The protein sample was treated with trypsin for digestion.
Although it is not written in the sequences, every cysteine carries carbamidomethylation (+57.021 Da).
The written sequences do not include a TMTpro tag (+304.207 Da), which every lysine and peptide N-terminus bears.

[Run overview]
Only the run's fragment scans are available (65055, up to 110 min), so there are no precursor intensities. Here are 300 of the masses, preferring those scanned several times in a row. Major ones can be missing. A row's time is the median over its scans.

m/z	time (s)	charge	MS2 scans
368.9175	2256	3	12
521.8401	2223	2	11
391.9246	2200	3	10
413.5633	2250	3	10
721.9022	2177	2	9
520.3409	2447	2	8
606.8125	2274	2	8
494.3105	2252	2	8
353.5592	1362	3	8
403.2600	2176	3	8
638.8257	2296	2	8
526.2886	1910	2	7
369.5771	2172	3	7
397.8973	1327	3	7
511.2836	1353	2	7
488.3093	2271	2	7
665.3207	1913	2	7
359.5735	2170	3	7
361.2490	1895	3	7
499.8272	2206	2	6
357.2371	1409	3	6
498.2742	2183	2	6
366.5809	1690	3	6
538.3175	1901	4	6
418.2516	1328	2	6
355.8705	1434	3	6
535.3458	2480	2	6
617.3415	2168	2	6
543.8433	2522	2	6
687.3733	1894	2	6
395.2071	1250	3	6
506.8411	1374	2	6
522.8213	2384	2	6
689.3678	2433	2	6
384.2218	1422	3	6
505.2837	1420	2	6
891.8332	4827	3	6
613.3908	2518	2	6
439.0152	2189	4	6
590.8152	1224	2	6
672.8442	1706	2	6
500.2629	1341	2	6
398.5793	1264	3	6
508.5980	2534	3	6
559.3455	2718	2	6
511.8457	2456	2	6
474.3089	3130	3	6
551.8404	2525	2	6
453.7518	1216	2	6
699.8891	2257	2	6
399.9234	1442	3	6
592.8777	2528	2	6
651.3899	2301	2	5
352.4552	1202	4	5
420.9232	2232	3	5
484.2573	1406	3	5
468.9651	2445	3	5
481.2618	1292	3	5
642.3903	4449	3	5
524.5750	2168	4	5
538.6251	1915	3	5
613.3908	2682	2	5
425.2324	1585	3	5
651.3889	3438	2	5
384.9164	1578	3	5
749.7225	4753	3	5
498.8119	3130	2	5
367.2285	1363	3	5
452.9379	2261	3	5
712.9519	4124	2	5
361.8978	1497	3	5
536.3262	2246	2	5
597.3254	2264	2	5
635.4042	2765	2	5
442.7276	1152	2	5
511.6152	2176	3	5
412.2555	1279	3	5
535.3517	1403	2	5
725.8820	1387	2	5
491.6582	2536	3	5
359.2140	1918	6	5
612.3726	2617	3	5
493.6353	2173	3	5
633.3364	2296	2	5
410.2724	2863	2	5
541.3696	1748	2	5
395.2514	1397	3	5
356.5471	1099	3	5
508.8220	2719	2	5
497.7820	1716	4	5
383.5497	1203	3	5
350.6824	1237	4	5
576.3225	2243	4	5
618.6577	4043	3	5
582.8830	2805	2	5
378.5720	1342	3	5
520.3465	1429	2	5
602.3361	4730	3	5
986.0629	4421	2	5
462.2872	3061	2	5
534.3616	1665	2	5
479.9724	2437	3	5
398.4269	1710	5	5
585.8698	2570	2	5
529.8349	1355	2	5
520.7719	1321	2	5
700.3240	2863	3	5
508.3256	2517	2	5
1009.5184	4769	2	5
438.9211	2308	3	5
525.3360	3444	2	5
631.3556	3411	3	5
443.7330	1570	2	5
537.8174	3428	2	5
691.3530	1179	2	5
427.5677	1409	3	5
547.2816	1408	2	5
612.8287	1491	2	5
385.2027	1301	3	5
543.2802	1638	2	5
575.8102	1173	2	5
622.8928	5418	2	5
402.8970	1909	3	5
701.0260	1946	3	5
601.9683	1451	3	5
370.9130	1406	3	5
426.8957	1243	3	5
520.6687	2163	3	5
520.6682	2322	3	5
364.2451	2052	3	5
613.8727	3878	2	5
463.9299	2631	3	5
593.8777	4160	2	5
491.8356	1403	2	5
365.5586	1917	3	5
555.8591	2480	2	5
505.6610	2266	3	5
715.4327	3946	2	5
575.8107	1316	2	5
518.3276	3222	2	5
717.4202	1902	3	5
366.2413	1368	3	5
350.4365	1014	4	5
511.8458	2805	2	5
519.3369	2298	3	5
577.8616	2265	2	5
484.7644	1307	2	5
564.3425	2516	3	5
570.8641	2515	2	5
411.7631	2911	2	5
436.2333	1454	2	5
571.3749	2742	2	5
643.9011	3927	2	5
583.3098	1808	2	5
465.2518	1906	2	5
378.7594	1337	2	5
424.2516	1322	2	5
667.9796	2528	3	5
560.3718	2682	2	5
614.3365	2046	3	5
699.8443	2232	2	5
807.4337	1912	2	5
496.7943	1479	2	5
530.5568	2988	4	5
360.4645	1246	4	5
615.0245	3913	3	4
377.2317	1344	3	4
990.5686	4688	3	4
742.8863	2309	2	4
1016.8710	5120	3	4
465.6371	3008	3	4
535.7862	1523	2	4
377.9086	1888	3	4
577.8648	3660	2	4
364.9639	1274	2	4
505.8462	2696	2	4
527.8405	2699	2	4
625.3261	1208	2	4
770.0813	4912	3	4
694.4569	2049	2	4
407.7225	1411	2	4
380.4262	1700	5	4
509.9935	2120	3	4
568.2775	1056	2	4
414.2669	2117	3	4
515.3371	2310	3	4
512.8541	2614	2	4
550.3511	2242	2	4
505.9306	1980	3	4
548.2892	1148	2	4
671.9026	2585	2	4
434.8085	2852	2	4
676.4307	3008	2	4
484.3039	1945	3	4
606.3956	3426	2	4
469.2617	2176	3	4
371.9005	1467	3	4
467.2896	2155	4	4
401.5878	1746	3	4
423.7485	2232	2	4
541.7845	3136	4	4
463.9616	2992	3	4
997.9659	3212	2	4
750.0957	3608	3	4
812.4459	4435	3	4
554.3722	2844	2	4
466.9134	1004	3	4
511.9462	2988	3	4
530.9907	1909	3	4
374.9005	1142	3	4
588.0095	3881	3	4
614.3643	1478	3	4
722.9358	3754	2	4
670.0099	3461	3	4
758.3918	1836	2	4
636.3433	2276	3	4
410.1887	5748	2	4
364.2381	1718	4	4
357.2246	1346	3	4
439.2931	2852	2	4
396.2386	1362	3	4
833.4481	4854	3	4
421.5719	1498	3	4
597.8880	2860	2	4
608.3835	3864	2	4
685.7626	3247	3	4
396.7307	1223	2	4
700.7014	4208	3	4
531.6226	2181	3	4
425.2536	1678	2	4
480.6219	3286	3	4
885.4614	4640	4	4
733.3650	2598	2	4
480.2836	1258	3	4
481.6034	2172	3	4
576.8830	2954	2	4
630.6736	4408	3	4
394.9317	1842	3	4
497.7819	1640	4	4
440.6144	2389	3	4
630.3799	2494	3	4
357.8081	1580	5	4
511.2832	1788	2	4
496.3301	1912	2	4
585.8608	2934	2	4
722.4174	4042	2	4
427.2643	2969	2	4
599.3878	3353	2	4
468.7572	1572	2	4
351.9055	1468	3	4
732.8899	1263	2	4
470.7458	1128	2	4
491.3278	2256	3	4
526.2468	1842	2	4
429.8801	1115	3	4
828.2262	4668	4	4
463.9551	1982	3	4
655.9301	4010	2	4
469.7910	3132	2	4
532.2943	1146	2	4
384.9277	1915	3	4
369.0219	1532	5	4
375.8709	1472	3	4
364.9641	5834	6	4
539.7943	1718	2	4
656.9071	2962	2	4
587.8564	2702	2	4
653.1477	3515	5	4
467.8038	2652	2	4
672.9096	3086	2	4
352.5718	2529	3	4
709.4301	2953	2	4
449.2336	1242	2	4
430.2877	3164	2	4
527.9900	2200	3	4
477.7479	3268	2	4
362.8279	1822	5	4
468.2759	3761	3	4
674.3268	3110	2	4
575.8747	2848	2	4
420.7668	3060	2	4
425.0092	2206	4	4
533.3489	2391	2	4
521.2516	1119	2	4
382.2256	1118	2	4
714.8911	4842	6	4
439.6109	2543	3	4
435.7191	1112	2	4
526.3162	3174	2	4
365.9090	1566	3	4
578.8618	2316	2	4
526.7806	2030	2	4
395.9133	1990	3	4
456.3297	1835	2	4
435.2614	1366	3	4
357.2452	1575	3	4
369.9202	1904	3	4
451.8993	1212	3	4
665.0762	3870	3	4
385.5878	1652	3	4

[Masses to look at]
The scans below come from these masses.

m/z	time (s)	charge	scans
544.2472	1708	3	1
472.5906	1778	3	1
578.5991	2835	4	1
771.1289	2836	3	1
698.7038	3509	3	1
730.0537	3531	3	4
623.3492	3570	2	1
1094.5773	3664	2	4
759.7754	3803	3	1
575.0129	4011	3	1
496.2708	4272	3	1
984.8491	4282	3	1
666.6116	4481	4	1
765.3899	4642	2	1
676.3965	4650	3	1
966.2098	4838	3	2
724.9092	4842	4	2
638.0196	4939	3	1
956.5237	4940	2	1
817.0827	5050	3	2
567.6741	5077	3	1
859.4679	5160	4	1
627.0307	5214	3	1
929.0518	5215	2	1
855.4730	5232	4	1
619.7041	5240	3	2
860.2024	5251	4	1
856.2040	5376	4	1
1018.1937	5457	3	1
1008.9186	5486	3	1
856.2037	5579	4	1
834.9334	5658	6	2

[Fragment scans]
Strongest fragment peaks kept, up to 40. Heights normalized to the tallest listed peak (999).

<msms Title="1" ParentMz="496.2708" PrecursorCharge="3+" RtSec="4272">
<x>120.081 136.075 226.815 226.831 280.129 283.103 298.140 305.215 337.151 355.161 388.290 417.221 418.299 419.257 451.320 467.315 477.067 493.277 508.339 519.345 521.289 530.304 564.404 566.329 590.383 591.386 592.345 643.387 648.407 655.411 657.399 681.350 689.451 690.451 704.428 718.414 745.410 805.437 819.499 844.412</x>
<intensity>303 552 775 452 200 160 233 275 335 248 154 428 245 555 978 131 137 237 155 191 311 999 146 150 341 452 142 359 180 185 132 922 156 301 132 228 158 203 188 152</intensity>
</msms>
Explained peaks: 120.081 Imm-F | 136.075 Imm-Y | 305.215 intact tag | 417.221 y3 | 419.257 b1 | 530.304 y4 | 566.329 b2 | 643.387 y5 | 681.350 b3 | 844.412 b4
Possible sequences:
- NFDYLLNQR [confident]

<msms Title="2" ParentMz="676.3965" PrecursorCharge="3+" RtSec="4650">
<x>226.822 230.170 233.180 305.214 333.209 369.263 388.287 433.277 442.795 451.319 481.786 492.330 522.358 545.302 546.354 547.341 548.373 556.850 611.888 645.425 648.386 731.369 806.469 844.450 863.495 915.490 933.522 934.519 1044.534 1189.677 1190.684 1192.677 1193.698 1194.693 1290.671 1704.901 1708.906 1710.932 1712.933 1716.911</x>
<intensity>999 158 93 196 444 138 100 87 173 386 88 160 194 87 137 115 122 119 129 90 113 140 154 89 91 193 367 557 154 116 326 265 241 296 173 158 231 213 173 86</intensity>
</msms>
Explained peaks: 305.214 intact tag | 369.263 b1++ | 442.795 b2++ | 492.330 b3++ | 545.302 y4 | 556.850 b4++ | 731.369 y6 | 806.469 b9++ | 844.450 y7 | 915.490 y8 | 1044.534 y9 | 1290.671 y11
Possible sequences:
- KFVEALGEELQR [confident]

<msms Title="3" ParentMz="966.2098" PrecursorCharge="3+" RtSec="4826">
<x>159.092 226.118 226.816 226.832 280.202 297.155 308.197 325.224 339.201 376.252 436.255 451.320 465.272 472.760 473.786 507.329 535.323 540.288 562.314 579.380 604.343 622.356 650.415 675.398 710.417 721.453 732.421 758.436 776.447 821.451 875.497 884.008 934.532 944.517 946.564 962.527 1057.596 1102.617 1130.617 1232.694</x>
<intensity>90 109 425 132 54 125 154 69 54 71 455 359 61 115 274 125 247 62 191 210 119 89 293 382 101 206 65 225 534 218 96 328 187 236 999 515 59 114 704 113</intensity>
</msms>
Explained peaks: 159.092 Imm-W | 226.118 int QP | 297.155 int AQP | 308.197 int PPI | 339.201 int PIQ | 376.252 b1 | 436.255 int PPIQ | 451.320 y1 | 465.272 y6-NH3++ | 473.786 y6++ | 535.323 int PPIQV | 562.314 b3 | 579.380 y2 | 604.343 int PAPPIQ | 622.356 int PPIQVS | 650.415 y3 | 675.398 b4 | 721.453 y4 | 758.436 b5-H2O | 776.447 b5 | 875.497 y14-NH3++ | 884.008 y14++ | 934.532 a6 | 944.517 b6-H2O | 946.564 y6 | 962.527 b6 | 1057.596 y7-NH3 | 1102.617 y18-H2O++ | 1130.617 b8 | 1232.694 y9
Possible sequences:
- AGEITWPAPPIQVSAQPQAAQK [confident]

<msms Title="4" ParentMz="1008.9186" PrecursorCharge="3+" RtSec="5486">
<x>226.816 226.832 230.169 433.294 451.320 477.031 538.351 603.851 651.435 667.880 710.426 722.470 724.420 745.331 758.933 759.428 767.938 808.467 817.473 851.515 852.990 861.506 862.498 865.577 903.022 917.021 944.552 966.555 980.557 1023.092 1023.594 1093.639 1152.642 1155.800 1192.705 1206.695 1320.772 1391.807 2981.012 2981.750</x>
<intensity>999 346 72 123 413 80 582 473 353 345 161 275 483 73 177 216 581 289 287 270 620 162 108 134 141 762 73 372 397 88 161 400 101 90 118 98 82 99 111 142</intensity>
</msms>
Explained peaks: 433.294 b2++ | 451.320 y1 | 538.351 y2 | 603.851 b5++ | 651.435 y3 | 667.880 b6++ | 722.470 y4 | 724.420 b7++ | 758.933 b8-H2O++ | 759.428 b8-NH3++ | 767.938 b8++ | 808.467 b9-H2O++ | 817.473 b9++ | 851.515 y5 | 852.990 b10++ | 865.577 b2 | 917.021 b11++ | 966.555 b12++ | 980.557 y6 | 1023.092 b13++ | 1023.594 b13++ isotope | 1093.639 y7 | 1192.705 y8 | 1206.695 b5 | 1320.772 y9 | 1391.807 y10
Possible sequences:
- QKPEDQISVAQVIEEALSK [confident]

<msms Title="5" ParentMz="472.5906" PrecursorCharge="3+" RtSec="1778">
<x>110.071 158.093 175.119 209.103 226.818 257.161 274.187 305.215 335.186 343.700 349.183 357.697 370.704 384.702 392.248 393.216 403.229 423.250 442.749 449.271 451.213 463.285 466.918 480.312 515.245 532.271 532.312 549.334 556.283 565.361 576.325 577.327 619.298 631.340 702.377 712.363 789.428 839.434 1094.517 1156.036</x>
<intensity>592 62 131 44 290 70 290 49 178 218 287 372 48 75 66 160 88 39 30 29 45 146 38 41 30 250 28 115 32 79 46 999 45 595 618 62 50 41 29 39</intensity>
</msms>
Explained peaks: 110.071 Imm-H | 158.093 y1-NH3 | 175.119 y1 | 209.103 int HA | 257.161 y2-NH3 | 274.187 y2 | 305.215 intact tag | 349.183 b4-NH3++ | 357.697 b4++ | 384.702 b5-NH3++ | 392.248 b1 | 393.216 b5++ | 403.229 y3 | 442.749 b6++ | 463.285 b2 | 466.918 precursor-NH3+++ | 515.245 y4-NH3 | 532.271 y4 | 549.334 a3 | 577.327 b3 | 631.340 y5 | 702.377 y6 | 839.434 y7
Possible sequences:
- SANHAVEEVR [confident]

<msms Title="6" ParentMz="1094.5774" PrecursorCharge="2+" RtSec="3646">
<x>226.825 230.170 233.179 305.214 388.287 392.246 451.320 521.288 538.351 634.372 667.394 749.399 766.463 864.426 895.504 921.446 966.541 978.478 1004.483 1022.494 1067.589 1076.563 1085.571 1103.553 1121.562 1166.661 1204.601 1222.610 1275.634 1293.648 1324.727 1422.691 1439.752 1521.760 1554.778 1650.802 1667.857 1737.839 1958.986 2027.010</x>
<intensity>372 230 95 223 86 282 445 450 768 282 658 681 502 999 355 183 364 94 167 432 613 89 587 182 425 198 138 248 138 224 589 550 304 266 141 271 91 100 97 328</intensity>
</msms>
Explained peaks: 305.214 intact tag | 392.246 b1 | 451.320 y1 | 521.288 b2 | 538.351 y2 | 634.372 b3 | 667.394 y3 | 749.399 b4 | 766.463 y4 | 864.426 b5 | 895.504 y5 | 921.446 b6 | 966.541 y6 | 1004.483 b7-H2O | 1022.494 b7 | 1067.589 y7 | 1085.571 precursor-H2O++ | 1103.553 b8-H2O | 1121.562 b8 | 1166.661 y8 | 1204.601 b9-H2O | 1222.610 b9 | 1275.634 b10-H2O | 1293.648 b10 | 1324.727 y10 | 1422.691 b11 | 1439.752 y11 | 1521.760 b12 | 1554.778 y12 | 1650.802 b13 | 1667.857 y13 | 1737.839 b14
Possible sequences:
- SELDN[+0.9840]GTVTAEVESK [confident]

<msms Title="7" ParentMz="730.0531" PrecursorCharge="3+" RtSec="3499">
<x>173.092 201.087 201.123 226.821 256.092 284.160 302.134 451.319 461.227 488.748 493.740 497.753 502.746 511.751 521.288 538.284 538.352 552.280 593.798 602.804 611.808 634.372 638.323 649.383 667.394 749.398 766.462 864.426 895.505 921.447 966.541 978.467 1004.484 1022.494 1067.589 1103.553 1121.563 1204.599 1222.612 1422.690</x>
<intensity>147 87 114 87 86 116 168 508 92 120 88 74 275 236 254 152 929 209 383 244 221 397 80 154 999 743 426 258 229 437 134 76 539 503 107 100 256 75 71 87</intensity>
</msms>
Same neutral mass as scan 6, at another charge, but 2 min earlier. Recurring here: scan 6's b11, y1, y2, y3, y4, y5, y6 and y7.
Explained peaks: 173.092 int TA | 201.087 int AE | 201.123 int TV | 302.134 int TAE | 451.319 y1 | 521.288 b2 | 538.352 y2 | 634.372 b3 | 649.383 y3-H2O | 667.394 y3 | 749.398 b4 | 766.462 y4 | 864.426 b5 | 895.505 y5 | 921.447 b6 | 966.541 y6 | 1004.484 b7-H2O | 1022.494 b7 | 1067.589 y7 | 1103.553 b8-H2O | 1121.563 b8 | 1204.599 b9-H2O | 1222.612 b9 | 1422.690 b11
Possible sequences:
- SELDN[+0.9840]GTVTAEVESK [confident]

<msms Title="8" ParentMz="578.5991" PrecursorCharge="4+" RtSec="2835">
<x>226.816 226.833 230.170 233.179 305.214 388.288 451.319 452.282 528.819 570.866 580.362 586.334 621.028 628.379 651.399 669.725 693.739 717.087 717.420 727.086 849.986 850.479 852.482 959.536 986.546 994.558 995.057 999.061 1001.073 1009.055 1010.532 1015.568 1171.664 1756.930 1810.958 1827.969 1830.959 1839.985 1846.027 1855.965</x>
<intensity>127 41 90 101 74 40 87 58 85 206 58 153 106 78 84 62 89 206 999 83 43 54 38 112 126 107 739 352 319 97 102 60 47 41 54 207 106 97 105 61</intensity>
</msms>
Explained peaks: 305.214 intact tag | 451.319 y1 | 452.282 b1 | 528.819 b4++ | 570.866 y5++ | 580.362 y2 | 586.334 b5++ | 621.028 b9+++ | 628.379 y6++ | 651.399 y3 | 1171.664 b5
Possible sequences:
- FKGDDGKAEK [confident]

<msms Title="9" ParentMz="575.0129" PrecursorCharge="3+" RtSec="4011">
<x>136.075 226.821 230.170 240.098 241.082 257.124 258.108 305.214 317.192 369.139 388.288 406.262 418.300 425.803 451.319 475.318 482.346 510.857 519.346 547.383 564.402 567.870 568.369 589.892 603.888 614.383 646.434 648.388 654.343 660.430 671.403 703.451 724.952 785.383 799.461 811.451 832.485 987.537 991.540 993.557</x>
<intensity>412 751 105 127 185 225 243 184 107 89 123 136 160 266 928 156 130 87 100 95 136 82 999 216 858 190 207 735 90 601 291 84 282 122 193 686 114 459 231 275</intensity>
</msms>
Explained peaks: 257.124 y2-H2O | 258.108 y2-NH3 | 305.214 intact tag | 418.300 b1 | 425.803 b2++ | 482.346 b3++ | 510.857 b4++ | 568.369 b5++ | 603.888 b6++ | 660.430 b7++ | 724.952 b8++
Possible sequences:
- IKIGDALEQQ [confident]

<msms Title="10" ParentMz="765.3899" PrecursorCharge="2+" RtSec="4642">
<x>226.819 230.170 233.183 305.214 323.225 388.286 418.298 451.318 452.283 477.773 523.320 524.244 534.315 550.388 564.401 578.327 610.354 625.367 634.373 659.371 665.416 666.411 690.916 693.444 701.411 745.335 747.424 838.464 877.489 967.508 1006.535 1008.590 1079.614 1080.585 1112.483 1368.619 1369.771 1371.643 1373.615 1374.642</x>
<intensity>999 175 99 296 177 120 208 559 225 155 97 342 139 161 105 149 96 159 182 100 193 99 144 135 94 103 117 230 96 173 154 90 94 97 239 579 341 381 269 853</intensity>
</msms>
Explained peaks: 305.214 intact tag | 418.298 b1 | 524.244 y4 | 578.327 b2 | 877.489 b4 | 1006.535 b5 | 1112.483 y8
Possible sequences:
- ICWLEYGER [fairly confident]
Another precursor seems to contribute: FASLDELK/2 at m/z 765.95, with 451.318 y1 | 523.320 b2 | 564.401 y2 | 610.354 b3 | 693.444 y3 | 838.464 b5 | 967.508 b6 | 1008.590 y6 | 1080.585 b7

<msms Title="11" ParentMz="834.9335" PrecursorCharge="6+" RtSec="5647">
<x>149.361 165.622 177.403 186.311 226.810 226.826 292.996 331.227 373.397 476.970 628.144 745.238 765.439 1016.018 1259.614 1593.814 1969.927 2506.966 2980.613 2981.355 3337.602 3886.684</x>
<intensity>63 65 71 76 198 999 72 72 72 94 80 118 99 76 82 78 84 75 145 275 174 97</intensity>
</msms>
Explained peaks: -
Possible sequences: none found

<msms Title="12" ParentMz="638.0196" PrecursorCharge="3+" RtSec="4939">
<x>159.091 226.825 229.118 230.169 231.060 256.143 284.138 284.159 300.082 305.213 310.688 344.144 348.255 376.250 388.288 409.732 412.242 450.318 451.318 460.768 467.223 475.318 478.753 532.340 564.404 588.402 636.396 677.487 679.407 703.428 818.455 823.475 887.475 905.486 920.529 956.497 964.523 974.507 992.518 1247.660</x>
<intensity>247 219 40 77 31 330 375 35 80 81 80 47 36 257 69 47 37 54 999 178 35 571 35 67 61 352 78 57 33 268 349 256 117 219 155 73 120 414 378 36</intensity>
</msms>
Explained peaks: 159.091 Imm-W | 229.118 int LD | 231.060 int DD | 256.143 int PW-CO | 284.138 int PW | 305.213 intact tag | 310.688 y2-NH3++ | 344.144 int LDD | 348.255 a1 | 376.250 b1 | 412.242 y3++ | 451.318 y1 | 460.768 y4++ | 475.318 b2 | 588.402 b3 | 703.428 b4 | 818.455 b5 | 823.475 y3 | 887.475 b6-H2O | 905.486 b6 | 920.529 y4 | 964.523 a7 | 974.507 b7-H2O | 992.518 b7
Possible sequences:
- AVLDDSSPWWK [confident]

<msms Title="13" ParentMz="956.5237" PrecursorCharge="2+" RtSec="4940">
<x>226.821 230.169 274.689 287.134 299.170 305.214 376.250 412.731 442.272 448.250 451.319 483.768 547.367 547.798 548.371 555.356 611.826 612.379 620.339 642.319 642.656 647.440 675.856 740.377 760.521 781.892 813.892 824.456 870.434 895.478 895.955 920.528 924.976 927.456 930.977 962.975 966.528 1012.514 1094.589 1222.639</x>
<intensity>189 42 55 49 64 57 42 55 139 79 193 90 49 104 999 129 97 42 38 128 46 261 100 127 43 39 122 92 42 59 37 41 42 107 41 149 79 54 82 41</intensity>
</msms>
Same neutral mass as scan 12, in a different charge state and at about the same time. Recurring here: scan 12's b1, y1 and y4.
Explained peaks: 305.214 intact tag | 376.250 b1 | 451.319 y1 | 547.798 y6++ | 920.528 y4 | 1094.589 y6
Possible sequences:
- AVLDDSSPWWK [fairly confident]

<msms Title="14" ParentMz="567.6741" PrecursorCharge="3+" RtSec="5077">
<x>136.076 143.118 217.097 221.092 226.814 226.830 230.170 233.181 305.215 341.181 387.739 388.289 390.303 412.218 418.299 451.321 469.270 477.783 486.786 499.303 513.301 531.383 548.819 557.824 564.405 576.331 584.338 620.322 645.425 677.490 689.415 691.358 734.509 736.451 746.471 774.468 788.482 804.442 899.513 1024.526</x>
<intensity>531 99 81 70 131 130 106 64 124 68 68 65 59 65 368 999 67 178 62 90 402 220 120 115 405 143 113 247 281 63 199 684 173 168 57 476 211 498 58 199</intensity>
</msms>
Explained peaks: 136.076 Imm-Y | 221.092 int YG | 305.215 intact tag | 451.321 y1 | 564.405 y2 | 620.322 b3 | 677.490 y3 | 691.358 b4 | 734.509 y4 | 804.442 b5 | 1024.526 b7
Possible sequences:
- DAEALYGLLK [confident]

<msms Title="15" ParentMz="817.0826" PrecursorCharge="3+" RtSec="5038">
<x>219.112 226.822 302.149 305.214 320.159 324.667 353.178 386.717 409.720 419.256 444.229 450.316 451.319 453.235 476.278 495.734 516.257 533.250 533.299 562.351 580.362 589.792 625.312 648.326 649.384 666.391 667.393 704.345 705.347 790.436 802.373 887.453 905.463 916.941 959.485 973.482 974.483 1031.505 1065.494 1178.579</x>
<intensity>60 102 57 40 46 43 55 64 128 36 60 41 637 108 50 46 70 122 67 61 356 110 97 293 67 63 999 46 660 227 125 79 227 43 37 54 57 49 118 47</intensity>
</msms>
Explained peaks: 305.214 intact tag | 419.256 b2 | 451.319 y1 | 476.278 b3 | 562.351 y2-H2O | 580.362 y2 | 648.326 b5 | 1065.494 b9 | 1178.579 b10
Possible sequences:
- GGGDGISCGLASAVMCAEK as its M+1 isotope [tentative]
- GGGDGISGCLASAVMCAEK as its M+1 isotope [doubtful]
The peaks leave doubt about the order of one residue pair.

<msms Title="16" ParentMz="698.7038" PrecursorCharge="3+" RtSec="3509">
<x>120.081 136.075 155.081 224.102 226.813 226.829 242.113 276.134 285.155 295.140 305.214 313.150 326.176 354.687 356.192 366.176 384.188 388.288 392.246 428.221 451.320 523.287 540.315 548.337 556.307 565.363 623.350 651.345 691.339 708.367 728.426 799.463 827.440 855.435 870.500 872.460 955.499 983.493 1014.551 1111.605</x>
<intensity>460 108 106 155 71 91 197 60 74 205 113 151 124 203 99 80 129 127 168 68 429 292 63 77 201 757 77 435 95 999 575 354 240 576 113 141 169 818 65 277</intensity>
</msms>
Explained peaks: 120.081 Imm-F | 136.075 Imm-Y | 155.081 int PG | 224.102 int PGS-H2O | 242.113 int PGS | 276.134 int FQ | 305.214 intact tag | 313.150 int PGSA | 384.188 int PGSAA | 392.246 b1 | 451.320 y1 | 523.287 b2 | 548.337 y2-NH3 | 556.307 y8++ | 565.363 y2 | 623.350 a3 | 651.345 b3 | 691.339 b4-NH3 | 708.367 b4 | 728.426 y3 | 799.463 y4 | 827.440 a5 | 855.435 b5 | 870.500 y5 | 955.499 a6 | 983.493 b6 | 1014.551 y7 | 1111.605 y8
Possible sequences:
- SMQGFQPGSAAYNK [confident]

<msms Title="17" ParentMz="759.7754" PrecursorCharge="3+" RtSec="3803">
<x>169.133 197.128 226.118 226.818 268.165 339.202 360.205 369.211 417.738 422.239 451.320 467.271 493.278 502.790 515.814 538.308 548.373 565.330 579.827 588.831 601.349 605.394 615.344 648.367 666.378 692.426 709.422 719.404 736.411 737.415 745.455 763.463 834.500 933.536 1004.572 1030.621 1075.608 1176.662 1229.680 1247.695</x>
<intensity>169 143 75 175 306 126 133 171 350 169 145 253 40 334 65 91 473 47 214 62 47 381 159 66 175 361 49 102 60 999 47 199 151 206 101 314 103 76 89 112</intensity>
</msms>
Explained peaks: 169.133 int PV-CO | 197.128 int PV | 268.165 int APV | 339.202 int APVA | 369.211 int TAPV | 451.320 y1 | 515.814 y8++ | 548.373 y2 | 565.330 b2 | 605.394 y3 | 648.367 b3-H2O | 666.378 b3 | 692.426 y4 | 709.422 a4 | 719.404 b4-H2O | 737.415 b4 | 745.455 y5-H2O | 763.463 y5 | 834.500 y6 | 933.536 b6 | 1004.572 b7 | 1030.621 y8 | 1075.608 b8 | 1176.662 b9 | 1229.680 b10-H2O | 1247.695 b10
Possible sequences:
- PYTAPVAATAPVAASGPK [confident]

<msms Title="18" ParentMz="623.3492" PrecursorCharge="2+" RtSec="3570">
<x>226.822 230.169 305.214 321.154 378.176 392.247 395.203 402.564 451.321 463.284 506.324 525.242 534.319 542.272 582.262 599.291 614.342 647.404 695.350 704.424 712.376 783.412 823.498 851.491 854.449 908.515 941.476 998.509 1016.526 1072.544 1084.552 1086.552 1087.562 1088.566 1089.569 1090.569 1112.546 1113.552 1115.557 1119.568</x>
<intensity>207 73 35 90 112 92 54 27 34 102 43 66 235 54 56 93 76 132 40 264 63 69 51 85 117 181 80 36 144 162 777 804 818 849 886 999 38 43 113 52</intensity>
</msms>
Explained peaks: 305.214 intact tag | 321.154 y2-NH3 | 378.176 y3-NH3 | 392.247 b1 | 395.203 y3 | 463.284 b2 | 506.324 a3 | 525.242 y4-NH3 | 534.319 b3 | 542.272 y4 | 582.262 y5-NH3 | 599.291 y5 | 614.342 precursor-H2O++ | 647.404 b4 | 695.350 y6-NH3 | 704.424 b5 | 712.376 y6 | 783.412 y7 | 823.498 a6 | 851.491 b6 | 854.449 y8 | 908.515 b7
Possible sequences:
- SAALGFGYR [confident]

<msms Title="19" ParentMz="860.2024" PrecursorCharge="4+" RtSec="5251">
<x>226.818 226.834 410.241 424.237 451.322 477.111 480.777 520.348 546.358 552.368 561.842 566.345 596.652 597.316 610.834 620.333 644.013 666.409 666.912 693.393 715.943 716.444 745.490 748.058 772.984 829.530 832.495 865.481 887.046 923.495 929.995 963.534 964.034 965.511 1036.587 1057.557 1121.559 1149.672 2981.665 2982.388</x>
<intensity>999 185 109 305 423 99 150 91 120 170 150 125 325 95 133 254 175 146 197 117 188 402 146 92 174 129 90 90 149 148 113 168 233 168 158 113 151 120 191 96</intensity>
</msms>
Explained peaks: 451.322 y1 | 546.358 b3 | 693.393 b4 | 865.481 b6 | 1057.557 y7-CH4SO | 1121.559 y7
Possible sequences:
- LGAM[+15.9949]ATINQVIDQETAQLVAEEM[+15.9949]GHK [tentative]

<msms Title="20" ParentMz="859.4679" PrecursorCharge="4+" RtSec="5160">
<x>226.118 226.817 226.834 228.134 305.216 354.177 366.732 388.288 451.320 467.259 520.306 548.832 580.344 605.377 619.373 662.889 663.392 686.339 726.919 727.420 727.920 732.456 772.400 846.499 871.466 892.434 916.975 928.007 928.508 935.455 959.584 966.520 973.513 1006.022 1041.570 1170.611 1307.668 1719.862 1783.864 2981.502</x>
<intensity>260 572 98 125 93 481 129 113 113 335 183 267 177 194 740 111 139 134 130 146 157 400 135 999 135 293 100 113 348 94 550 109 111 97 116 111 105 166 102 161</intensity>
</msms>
Explained peaks: 305.216 intact tag | 354.177 int PQQ | 467.259 int IPQQ | 520.306 b3 | 580.344 int PQQLI | 619.373 b4 | 686.339 y12++ | 732.456 b5 | 846.499 b6 | 871.466 y8-CH4SO | 892.434 y16++ | 935.455 y8 | 959.584 b7 | 1041.570 y10-CH4SO | 1170.611 y11-CH4SO | 1307.668 y12-CH4SO | 1719.862 y16-CH4SO | 1783.864 y16
Possible sequences:
- GGTVLNIPQQLILPDTVHEGIVINSAEM[+15.9949]R [fairly confident]

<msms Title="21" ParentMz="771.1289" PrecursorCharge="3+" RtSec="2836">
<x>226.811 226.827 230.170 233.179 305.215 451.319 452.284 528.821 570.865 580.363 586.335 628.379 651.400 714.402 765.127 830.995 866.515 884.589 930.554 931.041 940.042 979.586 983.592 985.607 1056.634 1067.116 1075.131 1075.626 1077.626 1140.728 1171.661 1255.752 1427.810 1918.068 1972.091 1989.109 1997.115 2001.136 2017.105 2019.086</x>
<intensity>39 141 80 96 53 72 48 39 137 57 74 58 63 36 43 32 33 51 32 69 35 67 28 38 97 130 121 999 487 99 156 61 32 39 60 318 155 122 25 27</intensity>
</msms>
The same neutral mass as scan 8, in a different charge state and at about the same time. Shared peaks include that scan's b4++, b5, b5++, y1, y2, y3, y5++ and y6++.
Explained peaks: 305.215 intact tag | 451.319 y1 | 452.284 b1 | 528.821 b4++ | 570.865 y5++ | 580.363 y2 | 586.335 b5++ | 628.379 y6++ | 651.400 y3 | 714.402 y8++ | 765.127 precursor-H2O+++ | 830.995 b7++ | 866.515 b8++ | 884.589 b2 | 930.554 y9++ | 931.041 b9++ | 1056.634 b4 | 1140.728 y5 | 1171.661 b5 | 1255.752 y6 | 1427.810 y8
Possible sequences:
- FKGDDGKAEK [confident]

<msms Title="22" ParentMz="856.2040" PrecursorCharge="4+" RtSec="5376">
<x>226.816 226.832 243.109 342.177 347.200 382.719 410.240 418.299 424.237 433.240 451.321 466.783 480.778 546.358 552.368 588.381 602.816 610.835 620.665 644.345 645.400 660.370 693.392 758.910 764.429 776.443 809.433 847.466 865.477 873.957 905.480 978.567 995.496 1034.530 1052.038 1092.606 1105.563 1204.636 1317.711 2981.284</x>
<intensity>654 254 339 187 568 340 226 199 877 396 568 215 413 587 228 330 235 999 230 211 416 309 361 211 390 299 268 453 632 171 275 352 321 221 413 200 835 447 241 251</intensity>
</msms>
Explained peaks: 243.109 int NQ | 342.177 int NQV | 418.299 b1 | 451.321 y1 | 546.358 b3 | 588.381 y2 | 602.816 y8++ | 645.400 y3 | 693.392 b4 | 758.910 y11++ | 764.429 b5 | 776.443 y4 | 809.433 y12++ | 847.466 b6-H2O | 865.477 b6 | 873.957 y13++ | 905.480 y5 | 978.567 b7 | 995.496 y15++ | 1034.530 y6 | 1052.038 y16++ | 1092.606 b8 | 1105.563 y7 | 1204.636 y8 | 1317.711 y9
Possible sequences:
- LGAM[+15.9949]ATINQVIDQETAQLVAEEMGHK [confident]

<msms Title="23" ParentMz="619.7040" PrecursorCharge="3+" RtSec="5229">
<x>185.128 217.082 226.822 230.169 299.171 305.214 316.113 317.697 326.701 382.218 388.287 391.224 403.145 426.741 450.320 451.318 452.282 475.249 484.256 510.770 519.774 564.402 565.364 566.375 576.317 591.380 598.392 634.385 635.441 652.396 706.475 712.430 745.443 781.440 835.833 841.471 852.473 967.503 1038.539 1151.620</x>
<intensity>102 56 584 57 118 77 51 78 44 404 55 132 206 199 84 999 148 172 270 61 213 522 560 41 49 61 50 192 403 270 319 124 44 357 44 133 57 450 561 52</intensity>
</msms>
Explained peaks: 185.128 int AL | 217.082 int SE | 305.214 intact tag | 316.113 int EAD | 403.145 int SEAD | 451.318 y1 | 452.282 b1 | 564.402 y2 | 565.364 b2 | 634.385 b3-H2O | 635.441 y3 | 652.396 b3 | 706.475 y4 | 781.440 b4 | 852.473 b5 | 967.503 b6 | 1038.539 b7 | 1151.620 b8
Possible sequences:
- FISEADALAALK [confident]

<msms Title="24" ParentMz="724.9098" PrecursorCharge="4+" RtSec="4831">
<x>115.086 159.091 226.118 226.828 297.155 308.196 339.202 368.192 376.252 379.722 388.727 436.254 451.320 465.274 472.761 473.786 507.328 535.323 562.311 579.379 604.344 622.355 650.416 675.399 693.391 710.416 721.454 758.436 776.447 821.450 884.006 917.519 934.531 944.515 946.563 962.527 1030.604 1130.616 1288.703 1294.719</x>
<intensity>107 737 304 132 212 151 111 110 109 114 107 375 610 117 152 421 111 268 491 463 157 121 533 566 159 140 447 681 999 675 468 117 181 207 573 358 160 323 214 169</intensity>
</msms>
The same neutral mass as scan 3, at another charge and at about the same time. Shared peaks include that scan's b8, y1, y2, y3, y4, y6, y6++ and y14++.
Explained peaks: 159.091 Imm-W | 226.118 int QP | 297.155 int AQP | 308.196 int PPI | 339.202 int PIQ | 368.192 int PQAA | 376.252 b1 | 436.254 int PPIQ | 451.320 y1 | 465.274 y6-NH3++ | 473.786 y6++ | 535.323 int PPIQV | 562.311 b3 | 579.379 y2 | 604.344 int PAPPIQ | 622.355 int PPIQVS | 650.416 y3 | 675.399 b4 | 721.454 y4 | 758.436 b5-H2O | 776.447 b5 | 884.006 y14++ | 934.531 a6 | 944.515 b6-H2O | 946.563 y6 | 962.527 b6 | 1130.616 b8
Possible sequences:
- AGEITWPAPPIQVSAQPQAAQK [confident]

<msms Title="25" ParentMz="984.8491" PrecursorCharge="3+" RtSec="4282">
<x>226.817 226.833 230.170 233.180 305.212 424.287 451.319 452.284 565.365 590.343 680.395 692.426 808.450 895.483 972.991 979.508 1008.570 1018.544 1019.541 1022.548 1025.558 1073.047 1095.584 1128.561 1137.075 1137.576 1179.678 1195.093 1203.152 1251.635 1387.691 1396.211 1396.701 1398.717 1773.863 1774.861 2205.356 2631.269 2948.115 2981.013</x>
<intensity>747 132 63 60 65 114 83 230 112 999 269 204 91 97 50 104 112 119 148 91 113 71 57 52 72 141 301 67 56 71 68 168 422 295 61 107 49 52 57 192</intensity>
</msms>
Explained peaks: 305.212 intact tag | 424.287 a1 | 451.319 y1 | 452.284 b1 | 565.365 b2 | 590.343 y8++ | 680.395 b3 | 692.426 y4 | 808.450 b4 | 895.483 b5 | 972.991 y15++ | 1008.570 b6 | 1073.047 y17++ | 1128.561 y18-NH3++ | 1137.075 y18++ | 1137.576 y18++ isotope | 1179.678 y8 | 1773.863 b13 | 1774.861 b13 isotope
Possible sequences:
- FIDQSISANTNYDPSRFPSGK [confident]

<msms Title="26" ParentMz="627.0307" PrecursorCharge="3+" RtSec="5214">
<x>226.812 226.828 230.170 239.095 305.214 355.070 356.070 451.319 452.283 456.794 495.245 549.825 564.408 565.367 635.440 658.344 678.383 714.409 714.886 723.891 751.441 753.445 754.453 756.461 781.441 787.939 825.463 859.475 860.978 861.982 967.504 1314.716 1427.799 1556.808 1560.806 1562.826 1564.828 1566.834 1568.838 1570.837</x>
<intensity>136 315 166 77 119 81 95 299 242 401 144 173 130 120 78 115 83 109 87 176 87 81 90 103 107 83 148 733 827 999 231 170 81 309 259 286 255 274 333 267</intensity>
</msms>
Explained peaks: -
Possible sequences: unidentified

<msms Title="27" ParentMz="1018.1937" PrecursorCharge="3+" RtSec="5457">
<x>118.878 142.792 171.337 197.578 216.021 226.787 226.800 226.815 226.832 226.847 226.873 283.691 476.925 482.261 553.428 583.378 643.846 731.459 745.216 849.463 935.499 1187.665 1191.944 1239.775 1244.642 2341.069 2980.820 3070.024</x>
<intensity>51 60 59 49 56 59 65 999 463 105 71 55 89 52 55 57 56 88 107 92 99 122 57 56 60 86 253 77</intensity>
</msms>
Explained peaks: -
Possible sequences: unidentified

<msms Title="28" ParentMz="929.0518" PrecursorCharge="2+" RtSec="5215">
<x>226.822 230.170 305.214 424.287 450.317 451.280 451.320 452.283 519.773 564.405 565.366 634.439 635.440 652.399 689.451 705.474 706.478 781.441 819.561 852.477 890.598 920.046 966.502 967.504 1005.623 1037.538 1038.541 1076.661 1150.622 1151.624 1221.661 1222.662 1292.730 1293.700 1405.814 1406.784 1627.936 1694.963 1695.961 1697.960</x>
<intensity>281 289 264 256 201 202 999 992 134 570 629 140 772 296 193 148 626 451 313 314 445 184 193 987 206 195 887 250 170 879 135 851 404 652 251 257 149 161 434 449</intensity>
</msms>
Same neutral mass as scan 23, in a different charge state and at about the same time. Recurring here: that scan's b5, b6, b7, b8, y1, y2, y3 and y4.
Explained peaks: 305.214 intact tag | 424.287 a1 | 451.320 y1 | 452.283 b1 | 564.405 y2 | 565.366 b2 | 635.440 y3 | 652.399 b3 | 689.451 y4-NH3 | 706.478 y4 | 781.441 b4 | 819.561 y5 | 852.477 b5 | 890.598 y6 | 920.046 precursor-H2O++ | 967.504 b6 | 1005.623 y7 | 1038.541 b7 | 1076.661 y8 | 1151.624 b8 | 1222.662 b9 | 1292.730 y10 | 1293.700 b10 | 1405.814 y11 | 1406.784 b11
Possible sequences:
- FISEADALAALK [confident]

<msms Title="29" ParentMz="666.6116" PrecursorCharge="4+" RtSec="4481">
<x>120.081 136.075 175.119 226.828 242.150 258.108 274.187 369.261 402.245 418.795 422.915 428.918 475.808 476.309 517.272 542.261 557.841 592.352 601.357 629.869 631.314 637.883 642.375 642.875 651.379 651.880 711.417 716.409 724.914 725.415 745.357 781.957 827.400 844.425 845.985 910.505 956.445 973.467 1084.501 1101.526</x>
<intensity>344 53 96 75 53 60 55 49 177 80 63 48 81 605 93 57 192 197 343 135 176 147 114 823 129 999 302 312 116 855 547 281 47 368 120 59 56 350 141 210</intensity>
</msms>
Explained peaks: 120.081 Imm-F | 136.075 Imm-Y | 175.119 y1 | 242.150 int LQ | 258.108 int QE | 274.187 y2 | 369.261 b1++ | 402.245 y3 | 418.795 b2++ | 476.309 b3++ | 517.272 y4 | 542.261 y9-H2O++ | 557.841 b4++ | 592.352 b5-H2O++ | 601.357 b5++ | 631.314 y5 | 642.875 b6-H2O++ | 651.880 b6++ | 716.409 b7-H2O++ | 725.415 b7++ | 745.357 y6 | 781.957 b8++ | 827.400 y7-NH3 | 844.425 y7 | 845.985 b9++ | 910.505 b10++ | 956.445 y8-NH3 | 973.467 y8 | 1084.501 y9-NH3 | 1101.526 y9
Possible sequences:
- KVDYSTFLQEVNNDQVR [confident]

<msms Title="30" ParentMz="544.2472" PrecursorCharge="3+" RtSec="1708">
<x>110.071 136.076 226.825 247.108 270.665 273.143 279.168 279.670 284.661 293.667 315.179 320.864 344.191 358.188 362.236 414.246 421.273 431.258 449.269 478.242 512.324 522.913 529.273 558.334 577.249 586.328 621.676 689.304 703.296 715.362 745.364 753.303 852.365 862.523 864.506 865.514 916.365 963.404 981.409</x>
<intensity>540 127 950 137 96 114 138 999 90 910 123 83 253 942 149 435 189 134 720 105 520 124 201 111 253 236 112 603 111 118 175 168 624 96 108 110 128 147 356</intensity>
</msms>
Explained peaks: 110.071 Imm-H | 136.076 Imm-Y | 284.661 b3-H2O++ | 293.667 b3++ | 315.179 y3-CH4SO | 358.188 b4++ | 362.236 b1 | 414.246 y4-CH4SO | 421.273 a2 | 431.258 b2-H2O | 449.269 b2 | 478.242 y4 | 522.913 precursor-CH4SO+++ | 529.273 y5-CH4SO | 558.334 a3 | 577.249 b7++ | 586.328 b3 | 689.304 y6-CH4SO | 753.303 y6 | 852.365 y7-CH4SO | 916.365 y7 | 981.409 y8-CH4SO
Possible sequences:
- GSHEYCDVM[+15.9949]GR [confident]

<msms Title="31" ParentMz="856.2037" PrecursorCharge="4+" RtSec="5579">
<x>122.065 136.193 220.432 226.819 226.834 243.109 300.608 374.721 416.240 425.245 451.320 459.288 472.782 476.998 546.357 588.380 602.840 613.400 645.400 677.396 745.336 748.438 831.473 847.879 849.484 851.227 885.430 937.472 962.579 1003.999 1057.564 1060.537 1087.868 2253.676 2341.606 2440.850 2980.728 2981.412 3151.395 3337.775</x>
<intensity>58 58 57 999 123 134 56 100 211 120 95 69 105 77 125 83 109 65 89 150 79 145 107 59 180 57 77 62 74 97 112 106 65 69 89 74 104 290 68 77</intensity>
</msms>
The same precursor as scan 22, but 3 min later. A modification may sit on another residue here, which would move the fragments between the two sites. The peaks in common include that scan's b3, y1, y2 and y3.
Explained peaks: 451.320 y1 | 546.357 b3 | 588.380 y2 | 645.400 y3 | 677.396 b4 | 748.438 b5 | 831.473 b6-H2O | 849.484 b6 | 937.472 y14-NH3++ | 1057.564 y7-CH4SO
Possible sequences:
- LGAMATINQVIDQETAQLVAEEM[+15.9949]GHK [fairly confident]

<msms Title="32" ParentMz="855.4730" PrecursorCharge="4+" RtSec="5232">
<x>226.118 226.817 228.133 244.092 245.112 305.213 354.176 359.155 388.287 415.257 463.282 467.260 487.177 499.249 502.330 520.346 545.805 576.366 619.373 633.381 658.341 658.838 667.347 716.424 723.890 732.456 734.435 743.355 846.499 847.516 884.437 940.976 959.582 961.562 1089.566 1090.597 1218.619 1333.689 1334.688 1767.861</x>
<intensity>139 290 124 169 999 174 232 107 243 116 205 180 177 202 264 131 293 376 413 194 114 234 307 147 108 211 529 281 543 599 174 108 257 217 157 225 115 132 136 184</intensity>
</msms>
Relative to scan 20, this peptide measures about 15.98 Da lighter. Recurring here: that scan's b4, b5, b6 and b7. Moved by the same mass, divided by the ion's charge: scan 20's y16 to 1767.861, y16++ to 884.437.
Explained peaks: 245.112 y4-NH3++ | 305.213 intact tag | 354.176 int PQQ | 467.260 int IPQQ | 619.373 b4 | 732.456 b5 | 846.499 b6 | 884.437 y16++ | 940.976 y17++ | 959.582 b7 | 1089.566 y10 | 1218.619 y11 | 1767.861 y16
Possible sequences:
- GGTVLNIPQQLILPDTVHEGIVINSAEMR [fairly confident]

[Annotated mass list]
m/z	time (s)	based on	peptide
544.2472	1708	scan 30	GSHEYCDVM[+15.9949]GR
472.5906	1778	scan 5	SANHAVEEVR
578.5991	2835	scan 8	FKGDDGKAEK
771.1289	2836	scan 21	FKGDDGKAEK
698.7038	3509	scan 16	SMQGFQPGSAAYNK
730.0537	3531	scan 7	SELDN[+0.9840]GTVTAEVESK
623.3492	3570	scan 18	SAALGFGYR
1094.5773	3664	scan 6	SELDN[+0.9840]GTVTAEVESK
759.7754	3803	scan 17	PYTAPVAATAPVAASGPK
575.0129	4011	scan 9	IKIGDALEQQ
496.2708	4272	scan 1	NFDYLLNQR
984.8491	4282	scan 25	FIDQSISANTNYDPSRFPSGK
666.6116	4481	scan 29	KVDYSTFLQEVNNDQVR
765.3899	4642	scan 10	ICWLEYGER
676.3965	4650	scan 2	KFVEALGEELQR
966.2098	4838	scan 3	AGEITWPAPPIQVSAQPQAAQK
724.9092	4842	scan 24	AGEITWPAPPIQVSAQPQAAQK
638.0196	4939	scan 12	AVLDDSSPWWK
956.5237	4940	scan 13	AVLDDSSPWWK
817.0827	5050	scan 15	GGGDGISCGLASAVMCAEK as its M+1 isotope (uncertain)
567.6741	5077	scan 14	DAEALYGLLK
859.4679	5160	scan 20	GGTVLNIPQQLILPDTVHEGIVINSAEM[+15.9949]R
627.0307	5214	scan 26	unassigned
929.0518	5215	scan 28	FISEADALAALK
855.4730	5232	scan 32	GGTVLNIPQQLILPDTVHEGIVINSAEMR
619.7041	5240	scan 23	FISEADALAALK
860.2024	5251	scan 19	LGAM[+15.9949]ATINQVIDQETAQLVAEEM[+15.9949]GHK (uncertain)
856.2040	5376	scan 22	LGAM[+15.9949]ATINQVIDQETAQLVAEEMGHK
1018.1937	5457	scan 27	unassigned
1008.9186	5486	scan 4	QKPEDQISVAQVIEEALSK
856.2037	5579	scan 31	LGAMATINQVIDQETAQLVAEEM[+15.9949]GHK
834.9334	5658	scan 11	unassigned